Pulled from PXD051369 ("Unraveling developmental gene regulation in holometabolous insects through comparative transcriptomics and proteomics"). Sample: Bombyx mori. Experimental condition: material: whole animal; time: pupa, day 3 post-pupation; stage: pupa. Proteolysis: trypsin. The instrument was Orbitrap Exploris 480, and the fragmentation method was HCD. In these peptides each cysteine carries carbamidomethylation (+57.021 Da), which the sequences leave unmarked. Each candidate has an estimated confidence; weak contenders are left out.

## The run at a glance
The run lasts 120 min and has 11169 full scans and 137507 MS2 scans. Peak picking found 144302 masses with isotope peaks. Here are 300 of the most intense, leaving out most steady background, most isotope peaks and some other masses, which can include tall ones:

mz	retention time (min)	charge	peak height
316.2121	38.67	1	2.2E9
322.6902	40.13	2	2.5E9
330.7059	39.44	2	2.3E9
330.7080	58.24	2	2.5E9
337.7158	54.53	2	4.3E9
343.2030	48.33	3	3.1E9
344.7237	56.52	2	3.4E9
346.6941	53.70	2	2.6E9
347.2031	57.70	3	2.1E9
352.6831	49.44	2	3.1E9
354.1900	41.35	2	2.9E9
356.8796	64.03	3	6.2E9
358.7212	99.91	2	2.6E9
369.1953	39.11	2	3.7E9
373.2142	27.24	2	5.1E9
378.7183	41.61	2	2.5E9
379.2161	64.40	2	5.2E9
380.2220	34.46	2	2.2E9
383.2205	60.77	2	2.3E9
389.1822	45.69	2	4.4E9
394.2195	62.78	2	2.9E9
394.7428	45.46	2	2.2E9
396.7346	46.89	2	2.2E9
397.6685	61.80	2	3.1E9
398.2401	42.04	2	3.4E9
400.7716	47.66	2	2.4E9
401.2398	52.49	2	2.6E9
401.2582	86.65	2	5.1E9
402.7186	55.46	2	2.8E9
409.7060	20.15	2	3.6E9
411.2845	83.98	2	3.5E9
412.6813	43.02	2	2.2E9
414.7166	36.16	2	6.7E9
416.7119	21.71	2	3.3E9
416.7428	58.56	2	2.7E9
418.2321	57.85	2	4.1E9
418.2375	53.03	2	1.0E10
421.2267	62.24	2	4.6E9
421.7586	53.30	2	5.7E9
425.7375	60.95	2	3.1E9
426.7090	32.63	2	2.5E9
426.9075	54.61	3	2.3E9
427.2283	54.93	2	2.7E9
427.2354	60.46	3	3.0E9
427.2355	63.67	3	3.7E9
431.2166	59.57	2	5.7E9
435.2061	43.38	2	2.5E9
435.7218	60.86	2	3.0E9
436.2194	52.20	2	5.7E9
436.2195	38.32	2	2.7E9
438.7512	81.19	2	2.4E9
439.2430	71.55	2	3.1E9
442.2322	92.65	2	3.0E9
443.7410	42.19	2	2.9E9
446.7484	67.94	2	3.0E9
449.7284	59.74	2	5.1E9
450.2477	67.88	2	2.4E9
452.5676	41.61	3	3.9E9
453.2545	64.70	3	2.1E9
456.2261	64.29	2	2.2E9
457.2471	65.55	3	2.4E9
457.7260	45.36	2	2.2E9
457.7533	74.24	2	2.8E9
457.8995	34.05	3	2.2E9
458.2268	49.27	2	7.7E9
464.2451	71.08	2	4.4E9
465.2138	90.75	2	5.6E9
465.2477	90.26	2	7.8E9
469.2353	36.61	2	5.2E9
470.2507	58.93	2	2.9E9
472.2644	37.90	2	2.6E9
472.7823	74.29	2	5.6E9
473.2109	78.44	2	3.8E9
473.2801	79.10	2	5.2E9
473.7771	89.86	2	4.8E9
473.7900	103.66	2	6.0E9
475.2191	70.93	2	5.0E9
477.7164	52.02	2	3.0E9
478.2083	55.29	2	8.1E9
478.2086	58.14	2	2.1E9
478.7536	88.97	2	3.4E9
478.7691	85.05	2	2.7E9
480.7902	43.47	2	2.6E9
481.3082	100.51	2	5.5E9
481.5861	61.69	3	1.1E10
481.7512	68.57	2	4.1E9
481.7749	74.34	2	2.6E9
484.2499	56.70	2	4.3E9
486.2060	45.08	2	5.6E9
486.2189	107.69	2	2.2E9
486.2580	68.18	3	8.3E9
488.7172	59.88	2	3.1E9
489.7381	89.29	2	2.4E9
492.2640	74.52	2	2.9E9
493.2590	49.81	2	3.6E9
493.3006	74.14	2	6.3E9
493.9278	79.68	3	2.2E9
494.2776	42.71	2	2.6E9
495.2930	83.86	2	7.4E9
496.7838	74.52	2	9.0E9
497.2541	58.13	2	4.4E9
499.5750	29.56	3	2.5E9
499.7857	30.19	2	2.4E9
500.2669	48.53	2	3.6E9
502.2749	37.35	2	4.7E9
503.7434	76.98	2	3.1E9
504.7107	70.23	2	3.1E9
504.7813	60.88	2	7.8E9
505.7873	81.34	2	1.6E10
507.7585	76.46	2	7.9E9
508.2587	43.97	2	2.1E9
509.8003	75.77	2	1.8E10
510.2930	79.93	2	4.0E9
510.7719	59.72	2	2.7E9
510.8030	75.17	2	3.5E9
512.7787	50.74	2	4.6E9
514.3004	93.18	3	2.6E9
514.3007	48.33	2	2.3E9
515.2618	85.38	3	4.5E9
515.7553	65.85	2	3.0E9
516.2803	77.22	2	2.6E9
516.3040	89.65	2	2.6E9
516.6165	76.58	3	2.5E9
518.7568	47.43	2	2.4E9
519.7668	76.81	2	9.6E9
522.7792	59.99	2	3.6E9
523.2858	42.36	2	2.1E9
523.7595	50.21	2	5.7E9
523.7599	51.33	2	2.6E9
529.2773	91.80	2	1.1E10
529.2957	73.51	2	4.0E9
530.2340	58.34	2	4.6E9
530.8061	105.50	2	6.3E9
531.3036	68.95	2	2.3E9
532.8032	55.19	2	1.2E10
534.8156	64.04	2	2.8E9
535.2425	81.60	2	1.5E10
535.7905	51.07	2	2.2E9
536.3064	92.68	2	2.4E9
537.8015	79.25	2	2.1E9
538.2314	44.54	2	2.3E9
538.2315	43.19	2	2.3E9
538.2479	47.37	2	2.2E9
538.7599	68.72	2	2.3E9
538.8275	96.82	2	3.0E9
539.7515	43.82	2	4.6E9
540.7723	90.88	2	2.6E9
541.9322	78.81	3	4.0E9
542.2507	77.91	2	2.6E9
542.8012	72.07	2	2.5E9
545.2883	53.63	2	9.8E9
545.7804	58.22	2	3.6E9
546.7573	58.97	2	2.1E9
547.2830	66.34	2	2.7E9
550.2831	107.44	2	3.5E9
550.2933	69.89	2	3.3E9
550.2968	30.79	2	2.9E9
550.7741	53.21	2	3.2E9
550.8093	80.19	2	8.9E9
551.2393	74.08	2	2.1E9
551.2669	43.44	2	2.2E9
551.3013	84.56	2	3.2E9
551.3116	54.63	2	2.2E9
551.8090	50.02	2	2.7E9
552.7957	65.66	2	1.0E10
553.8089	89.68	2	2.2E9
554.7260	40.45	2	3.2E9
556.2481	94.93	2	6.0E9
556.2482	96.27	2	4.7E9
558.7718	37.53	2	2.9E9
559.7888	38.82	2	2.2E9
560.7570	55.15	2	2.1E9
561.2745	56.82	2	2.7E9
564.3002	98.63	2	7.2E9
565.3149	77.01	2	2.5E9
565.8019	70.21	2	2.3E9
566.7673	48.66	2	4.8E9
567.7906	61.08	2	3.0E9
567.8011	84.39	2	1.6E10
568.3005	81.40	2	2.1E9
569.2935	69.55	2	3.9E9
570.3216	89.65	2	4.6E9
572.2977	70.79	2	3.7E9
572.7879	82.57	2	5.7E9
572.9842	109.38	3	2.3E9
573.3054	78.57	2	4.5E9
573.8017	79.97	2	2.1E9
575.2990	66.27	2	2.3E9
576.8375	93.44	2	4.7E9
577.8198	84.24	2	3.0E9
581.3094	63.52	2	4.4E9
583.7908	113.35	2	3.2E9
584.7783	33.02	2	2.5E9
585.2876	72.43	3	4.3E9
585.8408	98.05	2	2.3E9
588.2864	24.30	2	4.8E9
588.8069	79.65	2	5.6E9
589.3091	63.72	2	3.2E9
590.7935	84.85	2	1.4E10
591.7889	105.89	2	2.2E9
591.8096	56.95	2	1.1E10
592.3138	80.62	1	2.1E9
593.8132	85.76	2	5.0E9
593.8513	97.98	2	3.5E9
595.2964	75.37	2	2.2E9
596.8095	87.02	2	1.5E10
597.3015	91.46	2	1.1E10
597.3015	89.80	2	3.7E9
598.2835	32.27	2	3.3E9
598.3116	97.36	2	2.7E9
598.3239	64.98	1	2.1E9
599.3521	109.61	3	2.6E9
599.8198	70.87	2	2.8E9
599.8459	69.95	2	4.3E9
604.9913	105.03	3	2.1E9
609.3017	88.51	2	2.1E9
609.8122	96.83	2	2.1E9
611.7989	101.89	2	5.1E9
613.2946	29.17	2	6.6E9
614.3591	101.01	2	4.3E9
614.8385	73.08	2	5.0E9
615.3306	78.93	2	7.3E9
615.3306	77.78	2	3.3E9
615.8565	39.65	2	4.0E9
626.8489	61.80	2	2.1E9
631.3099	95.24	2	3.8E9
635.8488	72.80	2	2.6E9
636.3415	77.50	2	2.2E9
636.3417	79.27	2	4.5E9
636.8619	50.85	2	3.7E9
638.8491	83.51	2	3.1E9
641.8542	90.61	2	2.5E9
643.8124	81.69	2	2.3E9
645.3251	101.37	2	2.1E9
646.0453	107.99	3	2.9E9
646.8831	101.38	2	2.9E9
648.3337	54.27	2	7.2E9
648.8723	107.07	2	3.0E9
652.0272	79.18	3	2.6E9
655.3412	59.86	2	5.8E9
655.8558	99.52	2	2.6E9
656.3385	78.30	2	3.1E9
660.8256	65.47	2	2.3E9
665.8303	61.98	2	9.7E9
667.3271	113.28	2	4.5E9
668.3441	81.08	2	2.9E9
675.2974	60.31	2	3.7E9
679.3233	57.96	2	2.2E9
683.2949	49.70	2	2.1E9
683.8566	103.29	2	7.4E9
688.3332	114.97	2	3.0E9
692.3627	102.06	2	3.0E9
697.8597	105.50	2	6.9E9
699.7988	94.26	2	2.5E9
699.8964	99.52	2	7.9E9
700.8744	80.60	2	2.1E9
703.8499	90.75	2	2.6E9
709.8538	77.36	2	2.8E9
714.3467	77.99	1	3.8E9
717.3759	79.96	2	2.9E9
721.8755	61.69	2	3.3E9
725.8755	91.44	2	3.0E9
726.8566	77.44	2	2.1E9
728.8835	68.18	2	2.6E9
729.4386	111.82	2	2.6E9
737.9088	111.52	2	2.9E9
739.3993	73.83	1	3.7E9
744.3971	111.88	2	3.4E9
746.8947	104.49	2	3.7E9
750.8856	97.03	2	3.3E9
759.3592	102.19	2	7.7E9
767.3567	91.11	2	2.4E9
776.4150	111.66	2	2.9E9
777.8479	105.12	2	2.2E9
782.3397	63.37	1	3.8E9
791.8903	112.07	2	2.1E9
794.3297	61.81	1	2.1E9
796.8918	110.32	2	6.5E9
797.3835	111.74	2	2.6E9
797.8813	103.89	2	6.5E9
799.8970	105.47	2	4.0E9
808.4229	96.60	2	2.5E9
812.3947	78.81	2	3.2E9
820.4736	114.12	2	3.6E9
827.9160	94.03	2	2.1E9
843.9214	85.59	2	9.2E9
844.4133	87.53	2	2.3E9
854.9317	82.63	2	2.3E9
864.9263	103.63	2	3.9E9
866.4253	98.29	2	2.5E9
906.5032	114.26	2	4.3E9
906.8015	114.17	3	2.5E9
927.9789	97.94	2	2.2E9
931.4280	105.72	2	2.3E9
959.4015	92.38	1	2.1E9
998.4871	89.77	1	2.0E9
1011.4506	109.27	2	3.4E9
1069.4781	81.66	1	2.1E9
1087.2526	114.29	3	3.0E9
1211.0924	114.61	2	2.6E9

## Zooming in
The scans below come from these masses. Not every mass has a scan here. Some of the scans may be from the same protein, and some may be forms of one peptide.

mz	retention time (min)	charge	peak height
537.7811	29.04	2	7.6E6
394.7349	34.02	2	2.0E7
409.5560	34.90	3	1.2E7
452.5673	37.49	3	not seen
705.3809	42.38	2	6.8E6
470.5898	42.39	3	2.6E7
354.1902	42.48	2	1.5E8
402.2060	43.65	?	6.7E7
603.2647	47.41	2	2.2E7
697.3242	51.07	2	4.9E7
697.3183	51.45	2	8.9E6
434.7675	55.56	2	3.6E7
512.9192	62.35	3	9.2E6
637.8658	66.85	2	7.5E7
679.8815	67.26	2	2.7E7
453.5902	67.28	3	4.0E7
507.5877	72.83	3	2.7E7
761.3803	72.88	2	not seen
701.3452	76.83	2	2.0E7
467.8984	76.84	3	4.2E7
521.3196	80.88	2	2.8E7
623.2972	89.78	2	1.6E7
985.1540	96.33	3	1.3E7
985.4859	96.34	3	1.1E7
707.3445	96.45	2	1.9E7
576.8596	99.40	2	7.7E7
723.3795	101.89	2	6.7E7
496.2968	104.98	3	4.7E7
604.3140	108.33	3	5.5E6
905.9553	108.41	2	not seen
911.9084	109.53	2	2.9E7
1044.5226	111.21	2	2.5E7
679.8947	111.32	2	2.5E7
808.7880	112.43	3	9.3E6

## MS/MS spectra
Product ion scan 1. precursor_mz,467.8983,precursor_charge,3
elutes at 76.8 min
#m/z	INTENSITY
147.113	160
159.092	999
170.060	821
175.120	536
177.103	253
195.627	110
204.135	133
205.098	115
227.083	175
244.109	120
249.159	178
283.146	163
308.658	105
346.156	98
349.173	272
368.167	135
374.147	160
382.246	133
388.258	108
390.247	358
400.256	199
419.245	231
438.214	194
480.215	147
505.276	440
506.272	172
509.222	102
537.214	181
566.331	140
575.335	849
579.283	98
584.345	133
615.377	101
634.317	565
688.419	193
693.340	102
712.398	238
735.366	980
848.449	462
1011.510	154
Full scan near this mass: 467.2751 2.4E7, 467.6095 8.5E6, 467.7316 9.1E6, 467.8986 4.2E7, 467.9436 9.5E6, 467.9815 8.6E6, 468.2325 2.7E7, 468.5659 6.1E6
Potential peptides:
1. WGFYLTEDSKR - 0.99
From: Sphingomyelin phosphodiesterase (A0A8R1WGR6)
Fragment matches:
159.092 → imm(W)
175.120 → y1
177.103 → internal-GF-CO
195.627 → y3 2+
205.098 → internal-GF
244.109 → b2
308.658 → y5-H2O 2+
390.247 → y3
505.276 → y4
634.317 → y5
735.366 → y6
848.449 → y7
1011.510 → y8
Probably mixed in: KGLTPSQIGVMLR/3 at m/z 467.28, with b4 400.256, y3 419.245, y5 575.335, b6 584.345, y6 688.419, b7 712.398

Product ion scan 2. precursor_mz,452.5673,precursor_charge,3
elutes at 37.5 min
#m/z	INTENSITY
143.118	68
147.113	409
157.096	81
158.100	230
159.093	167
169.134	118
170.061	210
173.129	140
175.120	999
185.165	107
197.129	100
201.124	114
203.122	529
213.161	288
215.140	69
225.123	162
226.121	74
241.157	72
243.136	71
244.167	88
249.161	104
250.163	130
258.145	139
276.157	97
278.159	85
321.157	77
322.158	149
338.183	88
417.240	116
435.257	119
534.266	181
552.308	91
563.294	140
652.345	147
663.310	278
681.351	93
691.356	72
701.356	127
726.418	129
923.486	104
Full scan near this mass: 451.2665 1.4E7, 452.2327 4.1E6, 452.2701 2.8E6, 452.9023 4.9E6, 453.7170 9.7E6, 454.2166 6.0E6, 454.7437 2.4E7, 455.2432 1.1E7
Potential peptides:
1. MVTTNKEYLEK - 0.99
From: Sphingomyelin phosphodiesterase (A0A8R1WGR6)
Fragment matches:
147.113 → y1
203.122 → a2
258.145 → y2-H2O
276.157 → y2
338.183 → b6 2+
552.308 → y4
563.294 → y9 2+
681.351 → y5
923.486 → y7

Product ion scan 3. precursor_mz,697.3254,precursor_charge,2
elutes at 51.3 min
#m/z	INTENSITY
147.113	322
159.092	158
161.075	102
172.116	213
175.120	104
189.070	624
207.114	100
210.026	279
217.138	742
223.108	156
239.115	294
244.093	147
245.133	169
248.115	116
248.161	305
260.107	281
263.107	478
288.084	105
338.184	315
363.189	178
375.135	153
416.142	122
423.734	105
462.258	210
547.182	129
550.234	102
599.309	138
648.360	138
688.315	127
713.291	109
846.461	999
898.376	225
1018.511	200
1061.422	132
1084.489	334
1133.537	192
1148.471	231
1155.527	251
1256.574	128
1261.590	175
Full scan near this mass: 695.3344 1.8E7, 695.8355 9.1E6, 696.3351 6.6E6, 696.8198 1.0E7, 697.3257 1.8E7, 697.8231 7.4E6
Potential peptides:
1. MGADGDPTSVVDTK via the M+1 peak - 0.90
From: Glucose-methanol-choline oxidoreductase N-terminal domain-containing protein (101741674, A0A8R2R0S0)
Fragment matches:
147.113 → y1
161.075 → a2
189.070 → b2
244.093 → internal-GAD
248.161 → y2
260.107 → b3
288.084 → internal-DGD
363.189 → y3
375.135 → b4
423.734 → y8 2+
462.258 → y4
547.182 → b6
599.309 → internal-PTSVVD
648.360 → y6
688.315 → parent-NH3 2+
846.461 → y8
1018.511 → y10
1133.537 → y11
1261.590 → y13

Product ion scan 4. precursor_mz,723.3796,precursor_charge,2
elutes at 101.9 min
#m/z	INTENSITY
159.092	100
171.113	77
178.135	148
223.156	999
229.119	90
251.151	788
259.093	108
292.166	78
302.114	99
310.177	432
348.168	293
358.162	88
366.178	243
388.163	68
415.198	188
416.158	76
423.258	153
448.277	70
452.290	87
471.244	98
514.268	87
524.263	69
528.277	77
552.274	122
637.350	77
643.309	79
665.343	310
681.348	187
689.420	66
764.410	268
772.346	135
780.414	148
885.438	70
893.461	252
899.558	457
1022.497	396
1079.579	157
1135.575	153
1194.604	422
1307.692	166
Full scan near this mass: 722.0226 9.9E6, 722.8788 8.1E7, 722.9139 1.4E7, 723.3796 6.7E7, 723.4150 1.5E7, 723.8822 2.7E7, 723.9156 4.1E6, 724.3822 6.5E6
Potential peptides:
1. HLDWLVEELYK via the M+1 peak - 0.99
From: Sphingomyelin phosphodiesterase (A0A8R1WGR6)
Fragment matches:
159.092 → imm(W)
223.156 → a2
229.119 → internal-LD
251.151 → b2
259.093 → internal-EE
292.166 → y2-H2O
302.114 → internal-DW
310.177 → y2
348.168 → b3-H2O
358.162 → internal-VEE
366.178 → b3
415.198 → internal-LDW
423.258 → y3
471.244 → internal-LVEE
514.268 → internal-DWLV
637.350 → a5
665.343 → b5
681.348 → y5
764.410 → b6
780.414 → y6
893.461 → b7
1022.497 → b8
1079.579 → y8
1135.575 → b9
1194.604 → y9
1307.692 → y10

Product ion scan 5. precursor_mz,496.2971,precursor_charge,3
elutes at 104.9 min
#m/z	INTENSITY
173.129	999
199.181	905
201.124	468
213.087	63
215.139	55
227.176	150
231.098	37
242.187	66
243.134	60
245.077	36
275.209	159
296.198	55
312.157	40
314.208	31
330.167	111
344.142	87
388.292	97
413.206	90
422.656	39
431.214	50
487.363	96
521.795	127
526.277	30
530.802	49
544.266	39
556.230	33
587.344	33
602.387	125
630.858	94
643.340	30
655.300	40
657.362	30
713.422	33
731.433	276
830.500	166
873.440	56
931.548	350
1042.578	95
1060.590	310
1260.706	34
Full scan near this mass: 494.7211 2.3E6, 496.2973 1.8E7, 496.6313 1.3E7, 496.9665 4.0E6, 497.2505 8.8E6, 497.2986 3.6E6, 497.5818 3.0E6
Potential peptides:
1. LISLETVEDVLKK - 0.99
From: Sphingomyelin phosphodiesterase (A0A8R1WGR6)
Fragment matches:
173.129 → internal-IS-CO
199.181 → a2
201.124 → internal-IS
213.087 → internal-ET-H2O
215.139 → internal-LE-CO
227.176 → b2
231.098 → internal-ET
242.187 → internal-LK
243.134 → internal-LE
245.077 → internal-ED
275.209 → y2
296.198 → b3-H2O
312.157 → internal-SLE-H2O
314.208 → b3
330.167 → internal-SLE
388.292 → y3
431.214 → internal-SLET
487.363 → y4
521.795 → y9-H2O 2+
530.802 → y9 2+
587.344 → y10 2+
602.387 → y5
630.858 → y11 2+
713.422 → y6-H2O
731.433 → y6
830.500 → y7
931.548 → y8
1042.578 → y9-H2O
1060.590 → y9
1260.706 → y11

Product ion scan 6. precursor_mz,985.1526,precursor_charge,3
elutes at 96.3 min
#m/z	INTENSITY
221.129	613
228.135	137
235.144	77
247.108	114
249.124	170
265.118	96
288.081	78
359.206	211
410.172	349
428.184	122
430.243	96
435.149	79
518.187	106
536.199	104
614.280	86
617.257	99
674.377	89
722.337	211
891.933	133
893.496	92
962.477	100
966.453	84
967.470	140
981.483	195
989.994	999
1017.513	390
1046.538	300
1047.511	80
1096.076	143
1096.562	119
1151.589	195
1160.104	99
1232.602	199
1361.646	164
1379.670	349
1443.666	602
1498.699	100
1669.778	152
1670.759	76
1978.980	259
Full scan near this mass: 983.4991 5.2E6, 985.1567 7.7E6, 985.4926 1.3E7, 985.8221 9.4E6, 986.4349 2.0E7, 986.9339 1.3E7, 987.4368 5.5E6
Potential peptides:
1. TFGDDVQVIPVLGNHESQPTNQFAPSR - 0.99
From: Sphingomyelin phosphodiesterase (A0A8R1WGR6)
Fragment matches:
221.129 → a2
228.135 → internal-VQ
249.124 → b2
288.081 → internal-GDD
359.206 → y3
430.243 → y4
518.187 → b5-H2O
536.199 → b5
617.257 → b6-H2O
891.933 → y16 2+
981.483 → y18-NH3 2+
989.994 → y18 2+
1017.513 → y9
1046.538 → y19 2+
1096.076 → y20 2+
1151.589 → y21-NH3 2+
1160.104 → y21 2+
1232.602 → y11
1361.646 → y12
1498.699 → y13
1669.778 → y15
1978.980 → y18

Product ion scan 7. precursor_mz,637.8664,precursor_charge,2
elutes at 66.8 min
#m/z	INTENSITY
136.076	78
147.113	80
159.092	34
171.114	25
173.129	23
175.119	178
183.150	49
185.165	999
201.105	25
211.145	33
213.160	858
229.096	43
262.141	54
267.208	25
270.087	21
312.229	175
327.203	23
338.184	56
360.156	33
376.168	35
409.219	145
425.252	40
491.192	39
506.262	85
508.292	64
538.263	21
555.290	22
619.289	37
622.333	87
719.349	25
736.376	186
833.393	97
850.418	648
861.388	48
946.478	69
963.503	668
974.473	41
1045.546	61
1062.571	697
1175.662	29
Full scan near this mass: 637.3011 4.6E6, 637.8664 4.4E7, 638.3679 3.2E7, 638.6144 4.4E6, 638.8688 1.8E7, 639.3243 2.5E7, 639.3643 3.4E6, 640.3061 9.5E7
Potential peptides:
1. VIVLNNNVAYR - 0.99
From: Sphingomyelin phosphodiesterase (A0A8R1WGR6)
Fragment matches:
136.076 → imm(Y)
171.114 → internal-VA
175.119 → y1
185.165 → a2
213.160 → b2
229.096 → internal-NN
312.229 → b3
327.203 → internal-VLN
338.184 → y2
409.219 → y3
508.292 → y4
622.333 → y5
719.349 → y6-NH3
736.376 → y6
833.393 → y7-NH3
850.418 → y7
946.478 → y8-NH3
963.503 → y8
1045.546 → y9-NH3
1062.571 → y9
1175.662 → y10

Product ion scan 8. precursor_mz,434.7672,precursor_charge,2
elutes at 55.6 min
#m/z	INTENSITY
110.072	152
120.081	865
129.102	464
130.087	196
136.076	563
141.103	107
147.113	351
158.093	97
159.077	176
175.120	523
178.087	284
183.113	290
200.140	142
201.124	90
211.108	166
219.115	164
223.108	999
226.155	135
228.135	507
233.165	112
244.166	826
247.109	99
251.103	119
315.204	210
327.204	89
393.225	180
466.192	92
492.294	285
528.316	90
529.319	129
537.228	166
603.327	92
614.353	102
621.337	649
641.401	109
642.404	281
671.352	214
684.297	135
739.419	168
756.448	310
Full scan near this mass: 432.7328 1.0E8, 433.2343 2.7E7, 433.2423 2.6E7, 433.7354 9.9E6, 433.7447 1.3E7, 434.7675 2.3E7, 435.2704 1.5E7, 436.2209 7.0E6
Potential peptides:
1. LNLNVAPK - 0.99
From: Sphingomyelin phosphodiesterase (A0A8R1WGR6)
Fragment matches:
129.102 → y1-H2O
130.087 → y1-NH3
147.113 → y1
200.140 → a2
211.108 → b2-NH3
226.155 → y2-H2O
228.135 → b2
244.166 → y2
315.204 → y3
327.204 → internal-LNV
528.316 → y5
641.401 → y6

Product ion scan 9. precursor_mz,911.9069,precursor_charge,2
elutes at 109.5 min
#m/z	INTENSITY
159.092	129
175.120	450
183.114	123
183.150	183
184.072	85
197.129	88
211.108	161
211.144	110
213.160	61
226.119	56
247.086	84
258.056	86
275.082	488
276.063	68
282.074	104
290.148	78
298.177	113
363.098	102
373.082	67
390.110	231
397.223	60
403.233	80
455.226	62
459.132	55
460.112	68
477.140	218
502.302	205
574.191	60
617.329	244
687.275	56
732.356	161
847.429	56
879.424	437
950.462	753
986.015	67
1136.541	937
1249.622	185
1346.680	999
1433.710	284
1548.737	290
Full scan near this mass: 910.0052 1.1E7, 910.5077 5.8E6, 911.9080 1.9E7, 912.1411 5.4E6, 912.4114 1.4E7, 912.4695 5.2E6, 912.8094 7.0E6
Potential peptides:
1. NCDSPIWAFDDVIDR - 0.99
From: Sphingomyelin phosphodiesterase (A0A8R1WGR6)
Fragment matches:
159.092 → imm(W)
175.120 → y1
183.150 → internal-PI-CO
211.144 → internal-PI
213.160 → internal-VI
247.086 → a2
258.056 → b2-NH3
275.082 → b2
290.148 → y2
298.177 → internal-SPI
363.098 → internal-CDS
373.082 → b3-NH3
390.110 → b3
397.223 → internal-PIW
403.233 → y3
459.132 → b4-H2O
460.112 → b4-NH3
477.140 → b4
502.302 → y4
574.191 → b5
617.329 → y5
687.275 → b6
732.356 → y6
879.424 → y7
950.462 → y8
1136.541 → y9
1249.622 → y10
1346.680 → y11
1433.710 → y12
1548.737 → y13

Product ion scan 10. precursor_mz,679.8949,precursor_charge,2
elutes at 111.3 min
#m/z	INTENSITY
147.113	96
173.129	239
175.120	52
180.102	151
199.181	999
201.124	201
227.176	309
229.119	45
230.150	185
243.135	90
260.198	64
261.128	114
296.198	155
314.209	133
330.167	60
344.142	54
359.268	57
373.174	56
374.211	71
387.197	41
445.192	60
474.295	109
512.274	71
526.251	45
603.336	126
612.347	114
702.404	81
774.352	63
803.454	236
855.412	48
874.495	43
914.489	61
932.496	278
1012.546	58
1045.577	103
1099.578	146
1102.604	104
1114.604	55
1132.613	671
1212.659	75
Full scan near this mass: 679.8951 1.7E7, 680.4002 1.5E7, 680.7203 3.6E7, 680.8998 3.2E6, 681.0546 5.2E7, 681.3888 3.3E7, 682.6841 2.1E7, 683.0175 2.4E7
Relative to scan 5, this peptide measures about 128.09 Da lighter. Shared peaks include that scan's b2 and b3. Shifted by that mass: that scan's y2 to 147.113 (y1 here), y3 to 260.198 (y2 here), y4 to 359.268 (y3 here), y5 to 474.295 (y4 here), y6 to 603.336 (y5 here).
Potential peptides:
1. LISLETVEDVLK - 0.99
From: Sphingomyelin phosphodiesterase (A0A8R1WGR6)
Fragment matches:
147.113 → y1
173.129 → internal-IS-CO
199.181 → a2
201.124 → internal-IS
227.176 → b2
229.119 → internal-VE
243.135 → internal-LE
260.198 → y2
296.198 → b3-H2O
314.209 → b3
330.167 → internal-SLE
359.268 → y3
445.192 → internal-TVED
474.295 → y4
603.336 → y5
702.404 → y6
803.454 → y7
914.489 → y8-H2O
932.496 → y8
1045.577 → y9
1114.604 → y10-H2O
1132.613 → y10
Probably mixed in: LM(ox)LLLEVISGETLPKPDR/3 at m/z 680.72, with y1 175.120, b2 261.128, b3 374.211, y3 387.197, y5 612.347, y9 1012.546, y10 1099.578, y11 1212.659

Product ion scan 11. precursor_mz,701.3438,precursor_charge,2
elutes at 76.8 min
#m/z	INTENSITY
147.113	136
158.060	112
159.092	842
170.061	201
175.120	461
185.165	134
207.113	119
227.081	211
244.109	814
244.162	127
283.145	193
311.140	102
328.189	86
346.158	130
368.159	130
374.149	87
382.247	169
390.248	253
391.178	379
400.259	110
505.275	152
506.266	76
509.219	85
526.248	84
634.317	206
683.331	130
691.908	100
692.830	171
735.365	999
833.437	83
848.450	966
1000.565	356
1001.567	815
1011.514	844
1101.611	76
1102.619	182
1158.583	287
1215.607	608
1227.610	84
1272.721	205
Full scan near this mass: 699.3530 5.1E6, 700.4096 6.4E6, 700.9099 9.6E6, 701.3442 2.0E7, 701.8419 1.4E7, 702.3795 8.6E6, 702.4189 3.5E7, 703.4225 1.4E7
Same neutral mass as scan 1, in a different charge state and at about the same time. Shared peaks include that scan's b2, y1, y3, y4, y5, y6, y7 and y8.
Potential peptides:
1. WGFYLTEDSKR - 0.99
From: Sphingomyelin phosphodiesterase (A0A8R1WGR6)
Fragment matches:
159.092 → imm(W)
175.120 → y1
244.109 → b2
283.145 → internal-FY-CO
311.140 → internal-FY
368.159 → internal-GFY
390.248 → y3
391.178 → b3
505.275 → y4
506.266 → y8 2+
634.317 → y5
692.830 → parent-NH3 2+
735.365 → y6
848.450 → y7
1011.514 → y8
1158.583 → y9
1215.607 → y10

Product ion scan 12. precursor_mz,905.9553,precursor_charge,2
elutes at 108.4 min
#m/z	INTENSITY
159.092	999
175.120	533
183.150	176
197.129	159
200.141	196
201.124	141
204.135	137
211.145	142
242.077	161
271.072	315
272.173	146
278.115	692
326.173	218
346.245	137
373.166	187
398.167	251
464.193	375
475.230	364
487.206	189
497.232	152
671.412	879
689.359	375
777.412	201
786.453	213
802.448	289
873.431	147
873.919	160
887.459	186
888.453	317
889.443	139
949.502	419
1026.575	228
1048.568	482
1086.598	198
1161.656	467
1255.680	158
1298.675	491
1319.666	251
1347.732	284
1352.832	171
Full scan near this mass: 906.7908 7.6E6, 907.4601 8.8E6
Potential peptides:
1. YNWWLVYDPLDAKK - 0.90
From: Sphingomyelin phosphodiesterase (A0A8R1WGR6)
Fragment matches:
159.092 → imm(W)
183.150 → internal-PL-CO
200.141 → internal-AK
211.145 → internal-PL
278.115 → b2
326.173 → internal-DPL
346.245 → y3
373.166 → internal-WW
464.193 → b3
671.412 → y6
949.502 → y8
1048.568 → y9
1161.656 → y10
1347.732 → y11

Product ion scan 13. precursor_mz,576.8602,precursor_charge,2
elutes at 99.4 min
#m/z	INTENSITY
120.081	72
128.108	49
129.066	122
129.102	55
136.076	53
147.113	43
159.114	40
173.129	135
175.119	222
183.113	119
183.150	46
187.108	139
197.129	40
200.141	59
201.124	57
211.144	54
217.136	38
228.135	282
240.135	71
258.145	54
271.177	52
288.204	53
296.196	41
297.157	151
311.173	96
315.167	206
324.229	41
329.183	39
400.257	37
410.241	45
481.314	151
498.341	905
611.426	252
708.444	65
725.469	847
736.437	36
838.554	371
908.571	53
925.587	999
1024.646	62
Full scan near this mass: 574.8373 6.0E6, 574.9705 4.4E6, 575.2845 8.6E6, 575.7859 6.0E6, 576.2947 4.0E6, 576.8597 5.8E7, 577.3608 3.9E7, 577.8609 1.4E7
Potential peptides:
1. GAVSLNIPIIR - 0.99
From: Sphingomyelin phosphodiesterase (A0A8R1WGR6)
Fragment matches:
129.066 → b2
159.114 → internal-VS-CO
173.129 → internal-SL-CO
175.119 → y1
183.113 → internal-SL-H2O
183.150 → internal-IP-CO
187.108 → internal-VS
200.141 → a3
201.124 → internal-SL
211.144 → internal-IP
228.135 → b3
240.135 → internal-AVS-H2O
258.145 → internal-AVS
271.177 → y2-NH3
288.204 → y2
297.157 → b4-H2O
315.167 → b4
324.229 → internal-IPI
410.241 → b5-H2O
481.314 → y4-NH3
498.341 → y4
611.426 → y5
708.444 → y6-NH3
725.469 → y6
838.554 → y7
925.587 → y8
1024.646 → y9

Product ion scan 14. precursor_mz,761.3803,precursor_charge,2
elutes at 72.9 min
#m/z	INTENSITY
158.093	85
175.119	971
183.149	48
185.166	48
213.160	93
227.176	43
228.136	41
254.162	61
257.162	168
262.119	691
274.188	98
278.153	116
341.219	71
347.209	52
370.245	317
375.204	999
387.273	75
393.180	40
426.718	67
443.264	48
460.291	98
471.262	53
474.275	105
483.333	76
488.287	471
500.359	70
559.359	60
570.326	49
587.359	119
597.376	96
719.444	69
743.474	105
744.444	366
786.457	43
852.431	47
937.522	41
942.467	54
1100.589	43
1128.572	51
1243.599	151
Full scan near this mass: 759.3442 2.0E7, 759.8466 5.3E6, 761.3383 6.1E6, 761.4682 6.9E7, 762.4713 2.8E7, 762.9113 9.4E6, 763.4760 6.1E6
Potential peptides: unknown

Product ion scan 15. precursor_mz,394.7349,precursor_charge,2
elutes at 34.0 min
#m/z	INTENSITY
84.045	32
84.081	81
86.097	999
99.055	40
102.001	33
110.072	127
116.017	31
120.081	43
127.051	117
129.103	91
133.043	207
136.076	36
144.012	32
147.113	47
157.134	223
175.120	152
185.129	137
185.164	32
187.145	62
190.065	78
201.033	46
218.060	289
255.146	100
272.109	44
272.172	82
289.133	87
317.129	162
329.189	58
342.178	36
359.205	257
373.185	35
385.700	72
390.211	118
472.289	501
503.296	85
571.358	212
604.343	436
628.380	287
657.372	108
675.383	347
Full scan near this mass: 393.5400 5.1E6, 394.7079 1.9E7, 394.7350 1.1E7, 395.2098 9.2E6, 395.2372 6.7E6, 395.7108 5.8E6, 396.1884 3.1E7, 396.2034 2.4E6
Potential peptides:
1. IATINTR - 0.90
From: Sphingomyelin phosphodiesterase (A0A8R1WGR6)
Fragment matches:
86.097 → imm(L/I)
157.134 → a2
175.120 → y1
185.129 → b2
329.189 → y6-H2O 2+
373.185 → y3-NH3
390.211 → y3
503.296 → y4
604.343 → y5
657.372 → y6-H2O
675.383 → y6

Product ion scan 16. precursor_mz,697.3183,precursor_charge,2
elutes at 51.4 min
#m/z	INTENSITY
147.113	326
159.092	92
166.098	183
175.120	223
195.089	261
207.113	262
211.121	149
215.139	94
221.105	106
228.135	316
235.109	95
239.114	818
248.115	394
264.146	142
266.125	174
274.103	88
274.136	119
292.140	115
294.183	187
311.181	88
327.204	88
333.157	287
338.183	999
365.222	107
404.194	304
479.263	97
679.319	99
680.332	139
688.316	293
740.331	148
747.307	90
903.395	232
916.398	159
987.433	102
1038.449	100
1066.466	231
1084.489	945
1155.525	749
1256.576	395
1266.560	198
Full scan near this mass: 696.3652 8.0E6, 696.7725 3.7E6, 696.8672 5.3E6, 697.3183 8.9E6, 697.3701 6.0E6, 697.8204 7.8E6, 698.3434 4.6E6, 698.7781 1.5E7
Potential peptides:
1. HTAPAGYWGDYR - 0.99
From: Sphingomyelin phosphodiesterase (A0A8R1WGR6)
Fragment matches:
159.092 → imm(W)
175.120 → y1
211.121 → a2
221.105 → b2-H2O
239.114 → b2
292.140 → b3-H2O
338.183 → y2
688.316 → parent-H2O 2+
916.398 → y7
987.433 → y8
1038.449 → b10-H2O
1084.489 → y9
1155.525 → y10
1256.576 → y11

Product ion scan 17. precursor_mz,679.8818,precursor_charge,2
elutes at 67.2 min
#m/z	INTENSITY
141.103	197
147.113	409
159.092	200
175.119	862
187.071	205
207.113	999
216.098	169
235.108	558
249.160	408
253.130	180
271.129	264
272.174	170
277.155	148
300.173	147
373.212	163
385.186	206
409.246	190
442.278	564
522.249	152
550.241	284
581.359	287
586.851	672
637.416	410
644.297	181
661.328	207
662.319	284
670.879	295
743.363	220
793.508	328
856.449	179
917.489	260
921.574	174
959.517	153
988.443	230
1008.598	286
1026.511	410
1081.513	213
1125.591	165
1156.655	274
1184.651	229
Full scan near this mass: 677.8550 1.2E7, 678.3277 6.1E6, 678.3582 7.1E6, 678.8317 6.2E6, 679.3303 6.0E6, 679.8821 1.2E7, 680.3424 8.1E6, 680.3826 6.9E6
Potential peptides:
1. GEFSQLVRPGLR - 0.90
From: Sphingomyelin phosphodiesterase (A0A8R1WGR6)
Fragment matches:
175.119 → y1
187.071 → b2
207.113 → internal-FS-CO
216.098 → internal-SQ
235.108 → internal-FS
442.278 → y4
581.359 → y5-NH3
586.851 → y10 2+
662.319 → b6
670.879 → parent-H2O 2+
793.508 → y7-NH3
917.489 → b8
921.574 → y8-NH3
1008.598 → y9-NH3
1156.655 → a11
1184.651 → b11

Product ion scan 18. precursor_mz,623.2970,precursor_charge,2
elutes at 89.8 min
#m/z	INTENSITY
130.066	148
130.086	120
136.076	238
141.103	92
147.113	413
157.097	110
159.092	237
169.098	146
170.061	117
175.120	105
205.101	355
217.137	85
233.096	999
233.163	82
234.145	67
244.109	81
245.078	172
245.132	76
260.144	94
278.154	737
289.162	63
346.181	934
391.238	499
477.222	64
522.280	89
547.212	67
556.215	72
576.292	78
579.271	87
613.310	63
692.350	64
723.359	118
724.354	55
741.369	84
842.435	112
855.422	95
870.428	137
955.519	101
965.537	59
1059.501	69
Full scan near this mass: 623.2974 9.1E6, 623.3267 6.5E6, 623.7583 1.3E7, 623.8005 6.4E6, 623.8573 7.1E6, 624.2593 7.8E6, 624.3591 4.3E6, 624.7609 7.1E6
Compared with scan 11, the neutral mass is about 156.09 Da lighter. Recurring here: that scan's b2. Moved by the same mass: that scan's y6 to 579.271 (y5 here), y7 to 692.350 (y6 here), y8 to 855.422 (y7 here), y10 to 1059.501 (y9 here).
Potential peptides:
1. WGFYLTEDSK - 0.99
From: Sphingomyelin phosphodiesterase (A0A8R1WGR6)
Fragment matches:
130.086 → y1-NH3
136.076 → imm(Y)
147.113 → y1
159.092 → imm(W)
234.145 → y2
244.109 → b2
579.271 → y5
692.350 → y6
855.422 → y7
1059.501 → y9

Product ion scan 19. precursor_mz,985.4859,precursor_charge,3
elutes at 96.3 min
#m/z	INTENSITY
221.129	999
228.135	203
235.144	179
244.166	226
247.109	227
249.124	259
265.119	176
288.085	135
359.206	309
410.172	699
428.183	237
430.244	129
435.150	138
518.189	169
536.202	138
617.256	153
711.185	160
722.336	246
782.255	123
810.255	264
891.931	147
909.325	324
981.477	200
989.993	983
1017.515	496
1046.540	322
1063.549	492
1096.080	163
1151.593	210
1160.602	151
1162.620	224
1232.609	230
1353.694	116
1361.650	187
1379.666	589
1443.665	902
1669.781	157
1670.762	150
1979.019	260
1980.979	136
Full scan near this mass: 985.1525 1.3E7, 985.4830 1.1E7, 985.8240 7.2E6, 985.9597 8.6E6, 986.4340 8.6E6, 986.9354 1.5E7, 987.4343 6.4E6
Potential peptides:
1. TFGDDVQVIPVLGNHESQPTNQFAPSR via the M+1 peak - 0.60
2. TFGDDVQ(deam)VIPVLGNHESQPTNQFAPSR - 0.30
A deamidated peptide is hard to tell from a heavier isotope of the unmodified one.
From: Sphingomyelin phosphodiesterase (A0A8R1WGR6)
Fragment matches, taking the likeliest candidate:
221.129 → a2
228.135 → internal-VQ
249.124 → b2
288.085 → internal-GDD
359.206 → y3
430.244 → y4
435.150 → internal-FGDD
518.189 → b5-H2O
536.202 → b5
617.256 → b6-H2O
891.931 → y16 2+
981.477 → y18-NH3 2+
989.993 → y18 2+
1017.515 → y9
1046.540 → y19 2+
1096.080 → y20 2+
1151.593 → y21-NH3 2+
1232.609 → y11
1361.650 → y12
1669.781 → y15

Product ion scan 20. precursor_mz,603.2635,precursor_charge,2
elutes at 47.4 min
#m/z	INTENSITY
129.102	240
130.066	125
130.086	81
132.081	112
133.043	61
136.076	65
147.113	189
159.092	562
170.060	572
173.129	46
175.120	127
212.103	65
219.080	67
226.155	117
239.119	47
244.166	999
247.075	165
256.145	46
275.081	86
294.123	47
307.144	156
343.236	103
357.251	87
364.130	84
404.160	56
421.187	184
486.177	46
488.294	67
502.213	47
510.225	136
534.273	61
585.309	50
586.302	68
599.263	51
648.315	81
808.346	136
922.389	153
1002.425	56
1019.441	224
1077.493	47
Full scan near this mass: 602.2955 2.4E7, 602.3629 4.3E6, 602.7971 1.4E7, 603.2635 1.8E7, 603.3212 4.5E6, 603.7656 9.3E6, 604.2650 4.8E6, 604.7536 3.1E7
Potential peptides:
1. WPNCNINCK - 0.99
From: Sphingomyelin phosphodiesterase (A0A8R1WGR6)
Fragment matches:
129.102 → y1-H2O
130.086 → y1-NH3
133.043 → imm(C(cam))
147.113 → y1
159.092 → imm(W)
256.145 → a2
307.144 → y2
404.160 → y3-NH3
421.187 → y3
486.177 → internal-PNCN
510.225 → y8 2+
534.273 → y4
599.263 → internal-PNCNI
648.315 → y5
808.346 → y6
922.389 → y7
1019.441 → y8

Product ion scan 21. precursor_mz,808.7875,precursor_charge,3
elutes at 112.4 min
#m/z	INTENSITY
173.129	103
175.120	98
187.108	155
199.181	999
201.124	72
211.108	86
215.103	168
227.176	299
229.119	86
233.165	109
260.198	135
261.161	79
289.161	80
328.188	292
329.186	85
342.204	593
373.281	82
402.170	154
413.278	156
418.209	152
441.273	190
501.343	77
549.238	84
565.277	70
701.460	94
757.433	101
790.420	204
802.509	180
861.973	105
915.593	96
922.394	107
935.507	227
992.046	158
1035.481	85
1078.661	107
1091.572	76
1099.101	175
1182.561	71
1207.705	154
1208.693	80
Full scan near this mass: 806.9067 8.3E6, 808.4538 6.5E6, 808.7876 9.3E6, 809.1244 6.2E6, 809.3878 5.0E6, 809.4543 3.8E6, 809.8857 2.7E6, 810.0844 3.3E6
Potential peptides:
1. LIDVIFTNDGKEYLTSLQLIK via the M+1 peak - 0.99
From: E3 UFM1-protein ligase 1 homolog (A0A8R2R2U3)
Fragment matches:
173.129 → internal-SL-CO
187.108 → internal-DV-CO
199.181 → a2
201.124 → internal-SL
215.103 → internal-DV
227.176 → b2
229.119 → internal-ID
233.165 → internal-IF-CO
260.198 → y2
261.161 → internal-IF
328.188 → internal-IDV
329.186 → internal-SLQ
342.204 → b3
373.281 → y3
413.278 → a4
441.273 → b4
501.343 → y4
701.460 → y6
802.509 → y7
861.973 → y15 2+
915.593 → y8
935.507 → y16 2+
992.046 → y17 2+
1078.661 → y9
1099.101 → y19 2+
1207.705 → y10

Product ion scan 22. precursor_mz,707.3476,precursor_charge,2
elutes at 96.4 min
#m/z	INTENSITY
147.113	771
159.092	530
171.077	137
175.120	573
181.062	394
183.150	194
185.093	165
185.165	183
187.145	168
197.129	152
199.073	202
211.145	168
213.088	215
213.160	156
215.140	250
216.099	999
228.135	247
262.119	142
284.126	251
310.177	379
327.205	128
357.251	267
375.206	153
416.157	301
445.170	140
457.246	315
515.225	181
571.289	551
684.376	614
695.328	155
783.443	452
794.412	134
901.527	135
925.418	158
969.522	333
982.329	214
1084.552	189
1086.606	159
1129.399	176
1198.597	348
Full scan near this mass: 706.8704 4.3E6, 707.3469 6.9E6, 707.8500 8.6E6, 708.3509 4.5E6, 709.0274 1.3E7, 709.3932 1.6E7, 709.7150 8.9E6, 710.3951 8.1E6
Potential peptides:
1. SQNDWVINFYK - 0.99
From: E3 UFM1-protein ligase 1 homolog (A0A8R2R2U3)
Fragment matches:
147.113 → y1
159.092 → imm(W)
185.165 → internal-VI-CO
199.073 → b2-NH3
213.160 → internal-VI
216.099 → b2
228.135 → internal-IN
262.119 → internal-NF
310.177 → y2
327.205 → internal-VIN
375.206 → internal-INF
416.157 → internal-NDW
445.170 → b4
457.246 → y3
515.225 → internal-NDWV
571.289 → y4
684.376 → y5
783.443 → y6
969.522 → y7
1084.552 → y8
1198.597 → y9

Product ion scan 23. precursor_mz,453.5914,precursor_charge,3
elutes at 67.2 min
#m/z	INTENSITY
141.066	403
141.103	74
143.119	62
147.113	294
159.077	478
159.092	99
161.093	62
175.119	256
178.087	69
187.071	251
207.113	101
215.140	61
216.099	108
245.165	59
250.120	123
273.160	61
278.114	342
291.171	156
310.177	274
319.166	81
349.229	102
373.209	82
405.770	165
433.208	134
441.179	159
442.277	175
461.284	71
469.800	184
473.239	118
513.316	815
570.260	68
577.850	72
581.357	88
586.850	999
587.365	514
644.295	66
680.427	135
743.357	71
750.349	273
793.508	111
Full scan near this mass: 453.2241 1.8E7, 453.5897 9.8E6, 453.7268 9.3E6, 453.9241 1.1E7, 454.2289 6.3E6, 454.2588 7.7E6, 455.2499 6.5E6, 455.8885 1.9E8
Same neutral mass as scan 17, in a different charge state and at about the same time. Recurring here: scan 17's b2, y1, y4 and y10 2+.
Potential peptides:
1. GEFSQLVRPGLR - 0.99
From: Sphingomyelin phosphodiesterase (A0A8R1WGR6)
Fragment matches:
159.077 → a2
175.119 → y1
187.071 → b2
216.099 → internal-SQ
349.229 → y6 2+
405.770 → y7 2+
442.277 → y4
461.284 → y8-NH3 2+
469.800 → y8 2+
513.316 → y9 2+
577.850 → y10-H2O 2+
581.357 → y5-NH3
586.850 → y10 2+
680.427 → y6-NH3
793.508 → y7-NH3

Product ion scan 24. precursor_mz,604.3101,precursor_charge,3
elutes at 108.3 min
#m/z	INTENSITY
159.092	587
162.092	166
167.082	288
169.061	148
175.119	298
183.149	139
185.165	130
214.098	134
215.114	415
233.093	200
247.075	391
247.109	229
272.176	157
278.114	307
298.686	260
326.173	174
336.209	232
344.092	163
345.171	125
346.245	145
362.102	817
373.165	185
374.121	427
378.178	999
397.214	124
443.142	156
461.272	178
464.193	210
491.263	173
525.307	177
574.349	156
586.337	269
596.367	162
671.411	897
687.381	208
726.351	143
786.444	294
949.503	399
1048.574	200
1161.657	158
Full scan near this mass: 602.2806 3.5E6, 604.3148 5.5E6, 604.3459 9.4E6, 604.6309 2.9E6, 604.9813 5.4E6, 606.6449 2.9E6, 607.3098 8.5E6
Same neutral mass as scan 12, at another charge and at about the same time. Recurring here: that scan's b2, b3, y3, y6, y8, y9 and y10.
Potential peptides:
1. YNWWLVYDPLDAKK - 0.99
From: Sphingomyelin phosphodiesterase (A0A8R1WGR6)
Fragment matches:
159.092 → imm(W)
278.114 → b2
326.173 → internal-DPL
336.209 → y6 2+
346.245 → y3
461.272 → y4
464.193 → b3
525.307 → internal-PLDAK
671.411 → y6
786.444 → y7
949.503 → y8
1048.574 → y9
1161.657 → y10

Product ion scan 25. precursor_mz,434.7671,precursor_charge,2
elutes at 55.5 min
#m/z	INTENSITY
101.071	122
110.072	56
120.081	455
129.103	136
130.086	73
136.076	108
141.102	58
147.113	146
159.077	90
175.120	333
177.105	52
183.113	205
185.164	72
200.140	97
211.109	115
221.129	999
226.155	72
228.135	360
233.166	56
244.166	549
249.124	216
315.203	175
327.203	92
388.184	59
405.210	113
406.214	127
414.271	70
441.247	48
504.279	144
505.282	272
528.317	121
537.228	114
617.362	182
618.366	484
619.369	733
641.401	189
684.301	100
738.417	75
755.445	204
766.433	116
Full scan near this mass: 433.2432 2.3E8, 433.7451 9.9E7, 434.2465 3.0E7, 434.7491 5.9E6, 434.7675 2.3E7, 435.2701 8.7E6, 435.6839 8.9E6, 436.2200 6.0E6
The same precursor as scan 8 and at about the same time. Recurring here: that scan's b2, y1, y2, y3, y5 and y6.
Potential peptides:
1. LNLNVAPK - 0.99
From: Sphingomyelin phosphodiesterase (A0A8R1WGR6)
Fragment matches:
129.103 → y1-H2O
130.086 → y1-NH3
147.113 → y1
200.140 → a2
211.109 → b2-NH3
226.155 → y2-H2O
228.135 → b2
244.166 → y2
315.203 → y3
327.203 → internal-LNV
414.271 → y4
441.247 → internal-NLNV
528.317 → y5
641.401 → y6
738.417 → y7-NH3
755.445 → y7

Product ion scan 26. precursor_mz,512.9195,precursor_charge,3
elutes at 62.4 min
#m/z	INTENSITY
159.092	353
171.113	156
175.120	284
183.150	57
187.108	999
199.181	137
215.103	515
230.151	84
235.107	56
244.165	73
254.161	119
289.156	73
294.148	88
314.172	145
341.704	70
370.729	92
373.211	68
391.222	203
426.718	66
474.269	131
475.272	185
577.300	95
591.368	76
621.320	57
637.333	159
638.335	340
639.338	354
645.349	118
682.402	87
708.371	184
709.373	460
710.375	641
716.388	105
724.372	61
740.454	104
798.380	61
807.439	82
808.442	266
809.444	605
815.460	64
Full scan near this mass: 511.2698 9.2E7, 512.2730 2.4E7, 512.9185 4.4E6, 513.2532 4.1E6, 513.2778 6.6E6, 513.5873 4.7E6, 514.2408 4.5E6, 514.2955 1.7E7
Potential peptides:
1. RPHWFQLYDM(ox)K - 0.99
From: Sphingomyelin phosphodiesterase (A0A8R1WGR6)
Fragment matches:
159.092 → imm(W)
187.108 → b3-H2O 2+
230.151 → y2-CH4SO
254.161 → b2
289.156 → b4 2+
294.148 → y2
373.211 → b3-H2O
391.222 → b3
426.718 → b6 2+
577.300 → b4
724.372 → b5

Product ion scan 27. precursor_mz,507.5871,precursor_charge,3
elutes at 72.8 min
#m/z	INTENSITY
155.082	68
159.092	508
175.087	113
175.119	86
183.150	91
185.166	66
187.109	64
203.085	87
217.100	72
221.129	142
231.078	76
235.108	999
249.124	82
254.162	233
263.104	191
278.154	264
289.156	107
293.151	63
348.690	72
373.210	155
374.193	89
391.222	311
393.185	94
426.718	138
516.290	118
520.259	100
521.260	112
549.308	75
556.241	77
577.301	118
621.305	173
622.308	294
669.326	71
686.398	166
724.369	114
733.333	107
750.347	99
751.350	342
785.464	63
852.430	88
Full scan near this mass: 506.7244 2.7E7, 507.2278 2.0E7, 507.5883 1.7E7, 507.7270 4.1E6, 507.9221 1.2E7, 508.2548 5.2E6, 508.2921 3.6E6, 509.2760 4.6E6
Against scan 26, this peptide measures about 16.00 Da lighter. Recurring here: that scan's b2, b3, b4, b4 2+, b5 and b6 2+. Moved by the same mass: scan 26's y2 to 278.154.
Potential peptides:
1. RPHWFQLYDMK - 0.99
From: Sphingomyelin phosphodiesterase (A0A8R1WGR6)
Fragment matches:
159.092 → imm(W)
187.109 → b3-H2O 2+
254.162 → b2
278.154 → y2
289.156 → b4 2+
373.210 → b3-H2O
374.193 → b3-NH3
391.222 → b3
393.185 → y3
426.718 → b6 2+
549.308 → a4
556.241 → y4
577.301 → b4
622.308 → b9 2+
669.326 → y5
724.369 → b5
852.430 → b6

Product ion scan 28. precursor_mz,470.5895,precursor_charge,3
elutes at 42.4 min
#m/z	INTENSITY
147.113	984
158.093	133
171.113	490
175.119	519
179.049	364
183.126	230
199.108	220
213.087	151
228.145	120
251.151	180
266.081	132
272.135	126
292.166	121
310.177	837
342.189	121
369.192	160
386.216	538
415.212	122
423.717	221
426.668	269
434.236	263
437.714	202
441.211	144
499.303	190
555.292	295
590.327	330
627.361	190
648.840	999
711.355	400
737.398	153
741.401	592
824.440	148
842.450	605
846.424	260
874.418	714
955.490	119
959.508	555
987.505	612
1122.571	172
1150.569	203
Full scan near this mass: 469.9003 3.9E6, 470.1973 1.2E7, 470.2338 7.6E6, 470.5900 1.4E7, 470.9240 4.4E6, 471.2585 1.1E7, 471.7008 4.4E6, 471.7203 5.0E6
Potential peptides:
1. IGQRPASNYIYK - 0.99
From: Sphingomyelin phosphodiesterase (A0A8R1WGR6)
Fragment matches:
147.113 → y1
171.113 → b2
292.166 → y2-H2O
310.177 → y2
342.189 → internal-GQR
648.840 → y11 2+
824.440 → b8
955.490 → y8
959.508 → a9
987.505 → b9

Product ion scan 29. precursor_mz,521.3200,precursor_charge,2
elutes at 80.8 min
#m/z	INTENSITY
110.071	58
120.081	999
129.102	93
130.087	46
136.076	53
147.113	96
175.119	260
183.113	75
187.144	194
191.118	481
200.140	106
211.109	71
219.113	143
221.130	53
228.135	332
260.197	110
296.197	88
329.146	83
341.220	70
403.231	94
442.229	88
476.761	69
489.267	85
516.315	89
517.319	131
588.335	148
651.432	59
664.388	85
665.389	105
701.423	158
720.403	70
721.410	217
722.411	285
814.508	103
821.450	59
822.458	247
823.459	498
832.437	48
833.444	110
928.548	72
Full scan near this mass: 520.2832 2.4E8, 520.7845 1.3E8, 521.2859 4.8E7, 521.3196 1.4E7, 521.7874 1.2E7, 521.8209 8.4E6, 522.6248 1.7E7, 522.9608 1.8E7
Potential peptides:
1. INILVNDIK - 0.99
From: E3 UFM1-protein ligase 1 homolog (A0A8R2R2U3)
Fragment matches:
129.102 → y1-H2O
130.087 → y1-NH3
147.113 → y1
200.140 → a2
211.109 → b2-NH3
228.135 → b2
260.197 → y2
329.146 → internal-VND
341.220 → b3
442.229 → internal-LVND
489.267 → y4
588.335 → y5
701.423 → y6
814.508 → y7
928.548 → y8

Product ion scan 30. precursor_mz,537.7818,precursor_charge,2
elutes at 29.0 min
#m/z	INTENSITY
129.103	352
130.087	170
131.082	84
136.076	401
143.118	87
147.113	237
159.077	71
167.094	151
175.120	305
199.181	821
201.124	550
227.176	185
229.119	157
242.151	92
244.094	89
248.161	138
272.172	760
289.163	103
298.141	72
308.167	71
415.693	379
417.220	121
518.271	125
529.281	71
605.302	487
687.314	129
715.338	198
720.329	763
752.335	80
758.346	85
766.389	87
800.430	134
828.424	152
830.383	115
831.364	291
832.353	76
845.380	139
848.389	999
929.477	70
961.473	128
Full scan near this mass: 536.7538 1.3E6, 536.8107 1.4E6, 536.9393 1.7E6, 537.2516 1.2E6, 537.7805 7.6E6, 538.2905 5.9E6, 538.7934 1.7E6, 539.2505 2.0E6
Potential peptides:
1. LLQDSTQNR - 0.99
From: E3 UFM1-protein ligase 1 homolog (A0A8R2R2U3)
Fragment matches:
175.120 → y1
199.181 → a2
227.176 → b2
242.151 → internal-LQ
244.094 → internal-QD
289.163 → y2
415.693 → y7-H2O 2+
417.220 → y3
518.271 → y4
605.302 → y5
720.329 → y6
830.383 → y7-H2O
831.364 → y7-NH3
848.389 → y7
961.473 → y8

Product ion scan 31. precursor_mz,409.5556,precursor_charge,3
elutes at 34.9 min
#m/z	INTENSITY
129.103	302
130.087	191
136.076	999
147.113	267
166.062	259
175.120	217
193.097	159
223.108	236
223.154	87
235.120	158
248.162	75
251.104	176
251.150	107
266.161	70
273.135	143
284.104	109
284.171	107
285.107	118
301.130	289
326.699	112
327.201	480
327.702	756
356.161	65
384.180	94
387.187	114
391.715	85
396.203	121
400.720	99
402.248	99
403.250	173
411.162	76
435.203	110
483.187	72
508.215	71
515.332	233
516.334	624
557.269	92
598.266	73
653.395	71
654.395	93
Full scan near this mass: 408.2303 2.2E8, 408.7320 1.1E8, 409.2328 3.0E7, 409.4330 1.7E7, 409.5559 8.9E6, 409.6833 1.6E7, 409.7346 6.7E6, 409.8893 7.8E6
Potential peptides:
1. LHSYHELVTK - 0.90
From: E3 UFM1-protein ligase 1 homolog (A0A8R2R2U3)
Fragment matches:
129.103 → y1-H2O
130.087 → y1-NH3
136.076 → imm(Y)
147.113 → y1
223.154 → a2
248.162 → y2
251.150 → b2
384.180 → b6 2+

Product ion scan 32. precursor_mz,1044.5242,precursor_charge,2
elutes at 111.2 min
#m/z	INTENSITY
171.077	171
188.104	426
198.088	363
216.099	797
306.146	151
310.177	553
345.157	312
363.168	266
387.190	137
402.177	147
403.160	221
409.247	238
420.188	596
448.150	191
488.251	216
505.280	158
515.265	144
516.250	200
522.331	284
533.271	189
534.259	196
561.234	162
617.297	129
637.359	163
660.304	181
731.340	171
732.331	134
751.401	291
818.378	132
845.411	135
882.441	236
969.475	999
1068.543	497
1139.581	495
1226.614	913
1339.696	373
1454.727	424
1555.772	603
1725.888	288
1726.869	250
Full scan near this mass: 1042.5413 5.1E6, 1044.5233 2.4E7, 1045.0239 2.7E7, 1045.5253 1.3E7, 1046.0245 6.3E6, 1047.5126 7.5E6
Potential peptides:
1. NTFGLTDLSAVSMNDLVYK - 0.99
From: Sphingomyelin phosphodiesterase (A0A8R1WGR6)
Fragment matches:
188.104 → a2
198.088 → b2-H2O
216.099 → b2
306.146 → internal-TFG
310.177 → y2
345.157 → b3-H2O
363.168 → b3
387.190 → internal-GLTD
402.177 → b4-H2O
403.160 → b4-NH3
409.247 → y3
420.188 → b4
448.150 → internal-SMND
505.280 → a5
515.265 → b5-H2O
516.250 → b5-NH3
522.331 → y4
533.271 → b5
617.297 → b6-NH3
637.359 → y5
731.340 → b7-H2O
751.401 → y6
845.411 → b8-NH3
882.441 → y7
969.475 → y8
1068.543 → y9
1139.581 → y10
1226.614 → y11
1339.696 → y12
1454.727 → y13
1555.772 → y14
1725.888 → y16

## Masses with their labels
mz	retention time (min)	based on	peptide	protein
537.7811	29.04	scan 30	LLQDSTQNR	E3 UFM1-protein ligase 1 homolog (A0A8R2R2U3)
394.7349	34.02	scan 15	IATINTR	Sphingomyelin phosphodiesterase (A0A8R1WGR6)
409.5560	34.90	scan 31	LHSYHELVTK	E3 UFM1-protein ligase 1 homolog (A0A8R2R2U3)
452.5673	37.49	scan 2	MVTTNKEYLEK	Sphingomyelin phosphodiesterase (A0A8R1WGR6)
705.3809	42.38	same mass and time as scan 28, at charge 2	IGQRPASNYIYK	Sphingomyelin phosphodiesterase (A0A8R1WGR6)
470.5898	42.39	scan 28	IGQRPASNYIYK	Sphingomyelin phosphodiesterase (A0A8R1WGR6)
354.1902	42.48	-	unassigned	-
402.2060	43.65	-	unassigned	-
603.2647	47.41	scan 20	WPNCNINCK	Sphingomyelin phosphodiesterase (A0A8R1WGR6)
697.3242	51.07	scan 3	MGADGDPTSVVDTK via the M+1 peak	Glucose-methanol-choline oxidoreductase N-terminal domain-containing protein (A0A8R2R0S0)
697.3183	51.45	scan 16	HTAPAGYWGDYR	Sphingomyelin phosphodiesterase (A0A8R1WGR6)
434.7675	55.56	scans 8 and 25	LNLNVAPK	Sphingomyelin phosphodiesterase (A0A8R1WGR6)
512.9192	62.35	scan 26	RPHWFQLYDM(ox)K	Sphingomyelin phosphodiesterase (A0A8R1WGR6)
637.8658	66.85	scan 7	VIVLNNNVAYR	Sphingomyelin phosphodiesterase (A0A8R1WGR6)
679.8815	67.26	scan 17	GEFSQLVRPGLR	Sphingomyelin phosphodiesterase (A0A8R1WGR6)
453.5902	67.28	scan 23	GEFSQLVRPGLR	Sphingomyelin phosphodiesterase (A0A8R1WGR6)
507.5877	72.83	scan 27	RPHWFQLYDMK	Sphingomyelin phosphodiesterase (A0A8R1WGR6)
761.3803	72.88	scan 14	unassigned	-
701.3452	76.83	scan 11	WGFYLTEDSKR	Sphingomyelin phosphodiesterase (A0A8R1WGR6)
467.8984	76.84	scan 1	WGFYLTEDSKR	Sphingomyelin phosphodiesterase (A0A8R1WGR6)
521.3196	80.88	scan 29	INILVNDIK	E3 UFM1-protein ligase 1 homolog (A0A8R2R2U3)
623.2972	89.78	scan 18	WGFYLTEDSK	Sphingomyelin phosphodiesterase (A0A8R1WGR6)
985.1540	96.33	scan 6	TFGDDVQVIPVLGNHESQPTNQFAPSR	Sphingomyelin phosphodiesterase (A0A8R1WGR6)
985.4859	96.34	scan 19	TFGDDVQVIPVLGNHESQPTNQFAPSR via the M+1 peak (uncertain)	Sphingomyelin phosphodiesterase (A0A8R1WGR6)
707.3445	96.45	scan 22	SQNDWVINFYK	E3 UFM1-protein ligase 1 homolog (A0A8R2R2U3)
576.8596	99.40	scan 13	GAVSLNIPIIR	Sphingomyelin phosphodiesterase (A0A8R1WGR6)
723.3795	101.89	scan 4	HLDWLVEELYK via the M+1 peak	Sphingomyelin phosphodiesterase (A0A8R1WGR6)
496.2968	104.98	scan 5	LISLETVEDVLKK	Sphingomyelin phosphodiesterase (A0A8R1WGR6)
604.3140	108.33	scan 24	YNWWLVYDPLDAKK	Sphingomyelin phosphodiesterase (A0A8R1WGR6)
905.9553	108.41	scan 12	YNWWLVYDPLDAKK	Sphingomyelin phosphodiesterase (A0A8R1WGR6)
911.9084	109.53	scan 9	NCDSPIWAFDDVIDR	Sphingomyelin phosphodiesterase (A0A8R1WGR6)
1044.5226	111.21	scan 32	NTFGLTDLSAVSMNDLVYK	Sphingomyelin phosphodiesterase (A0A8R1WGR6)
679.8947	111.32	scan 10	LISLETVEDVLK	Sphingomyelin phosphodiesterase (A0A8R1WGR6)
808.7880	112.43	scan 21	LIDVIFTNDGKEYLTSLQLIK via the M+1 peak	E3 UFM1-protein ligase 1 homolog (A0A8R2R2U3)

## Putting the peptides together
- Scans 1, 2, 4, 5, 6, 7, 8, 9, 10, 11, 12, 13, 15, 16, 17, 18, 19, 20, 23, 24, 25, 26, 27, 28 and 32: 19 peptides of Sphingomyelin phosphodiesterase (A0A8R1WGR6). These scans cover residues 19-31, 119-129, 217-228, 249-256, 272-298, 342-368, 387-397, 403-450, 535-541, 565-605 and 618-626 of its 654 residues.
- Scans 21, 22, 29, 30 and 31: 5 peptides of E3 UFM1-protein ligase 1 homolog (A0A8R2R2U3). These scans cover residues 46-66, 249-259, 520-528, 539-547 and 722-731 of its 765 residues.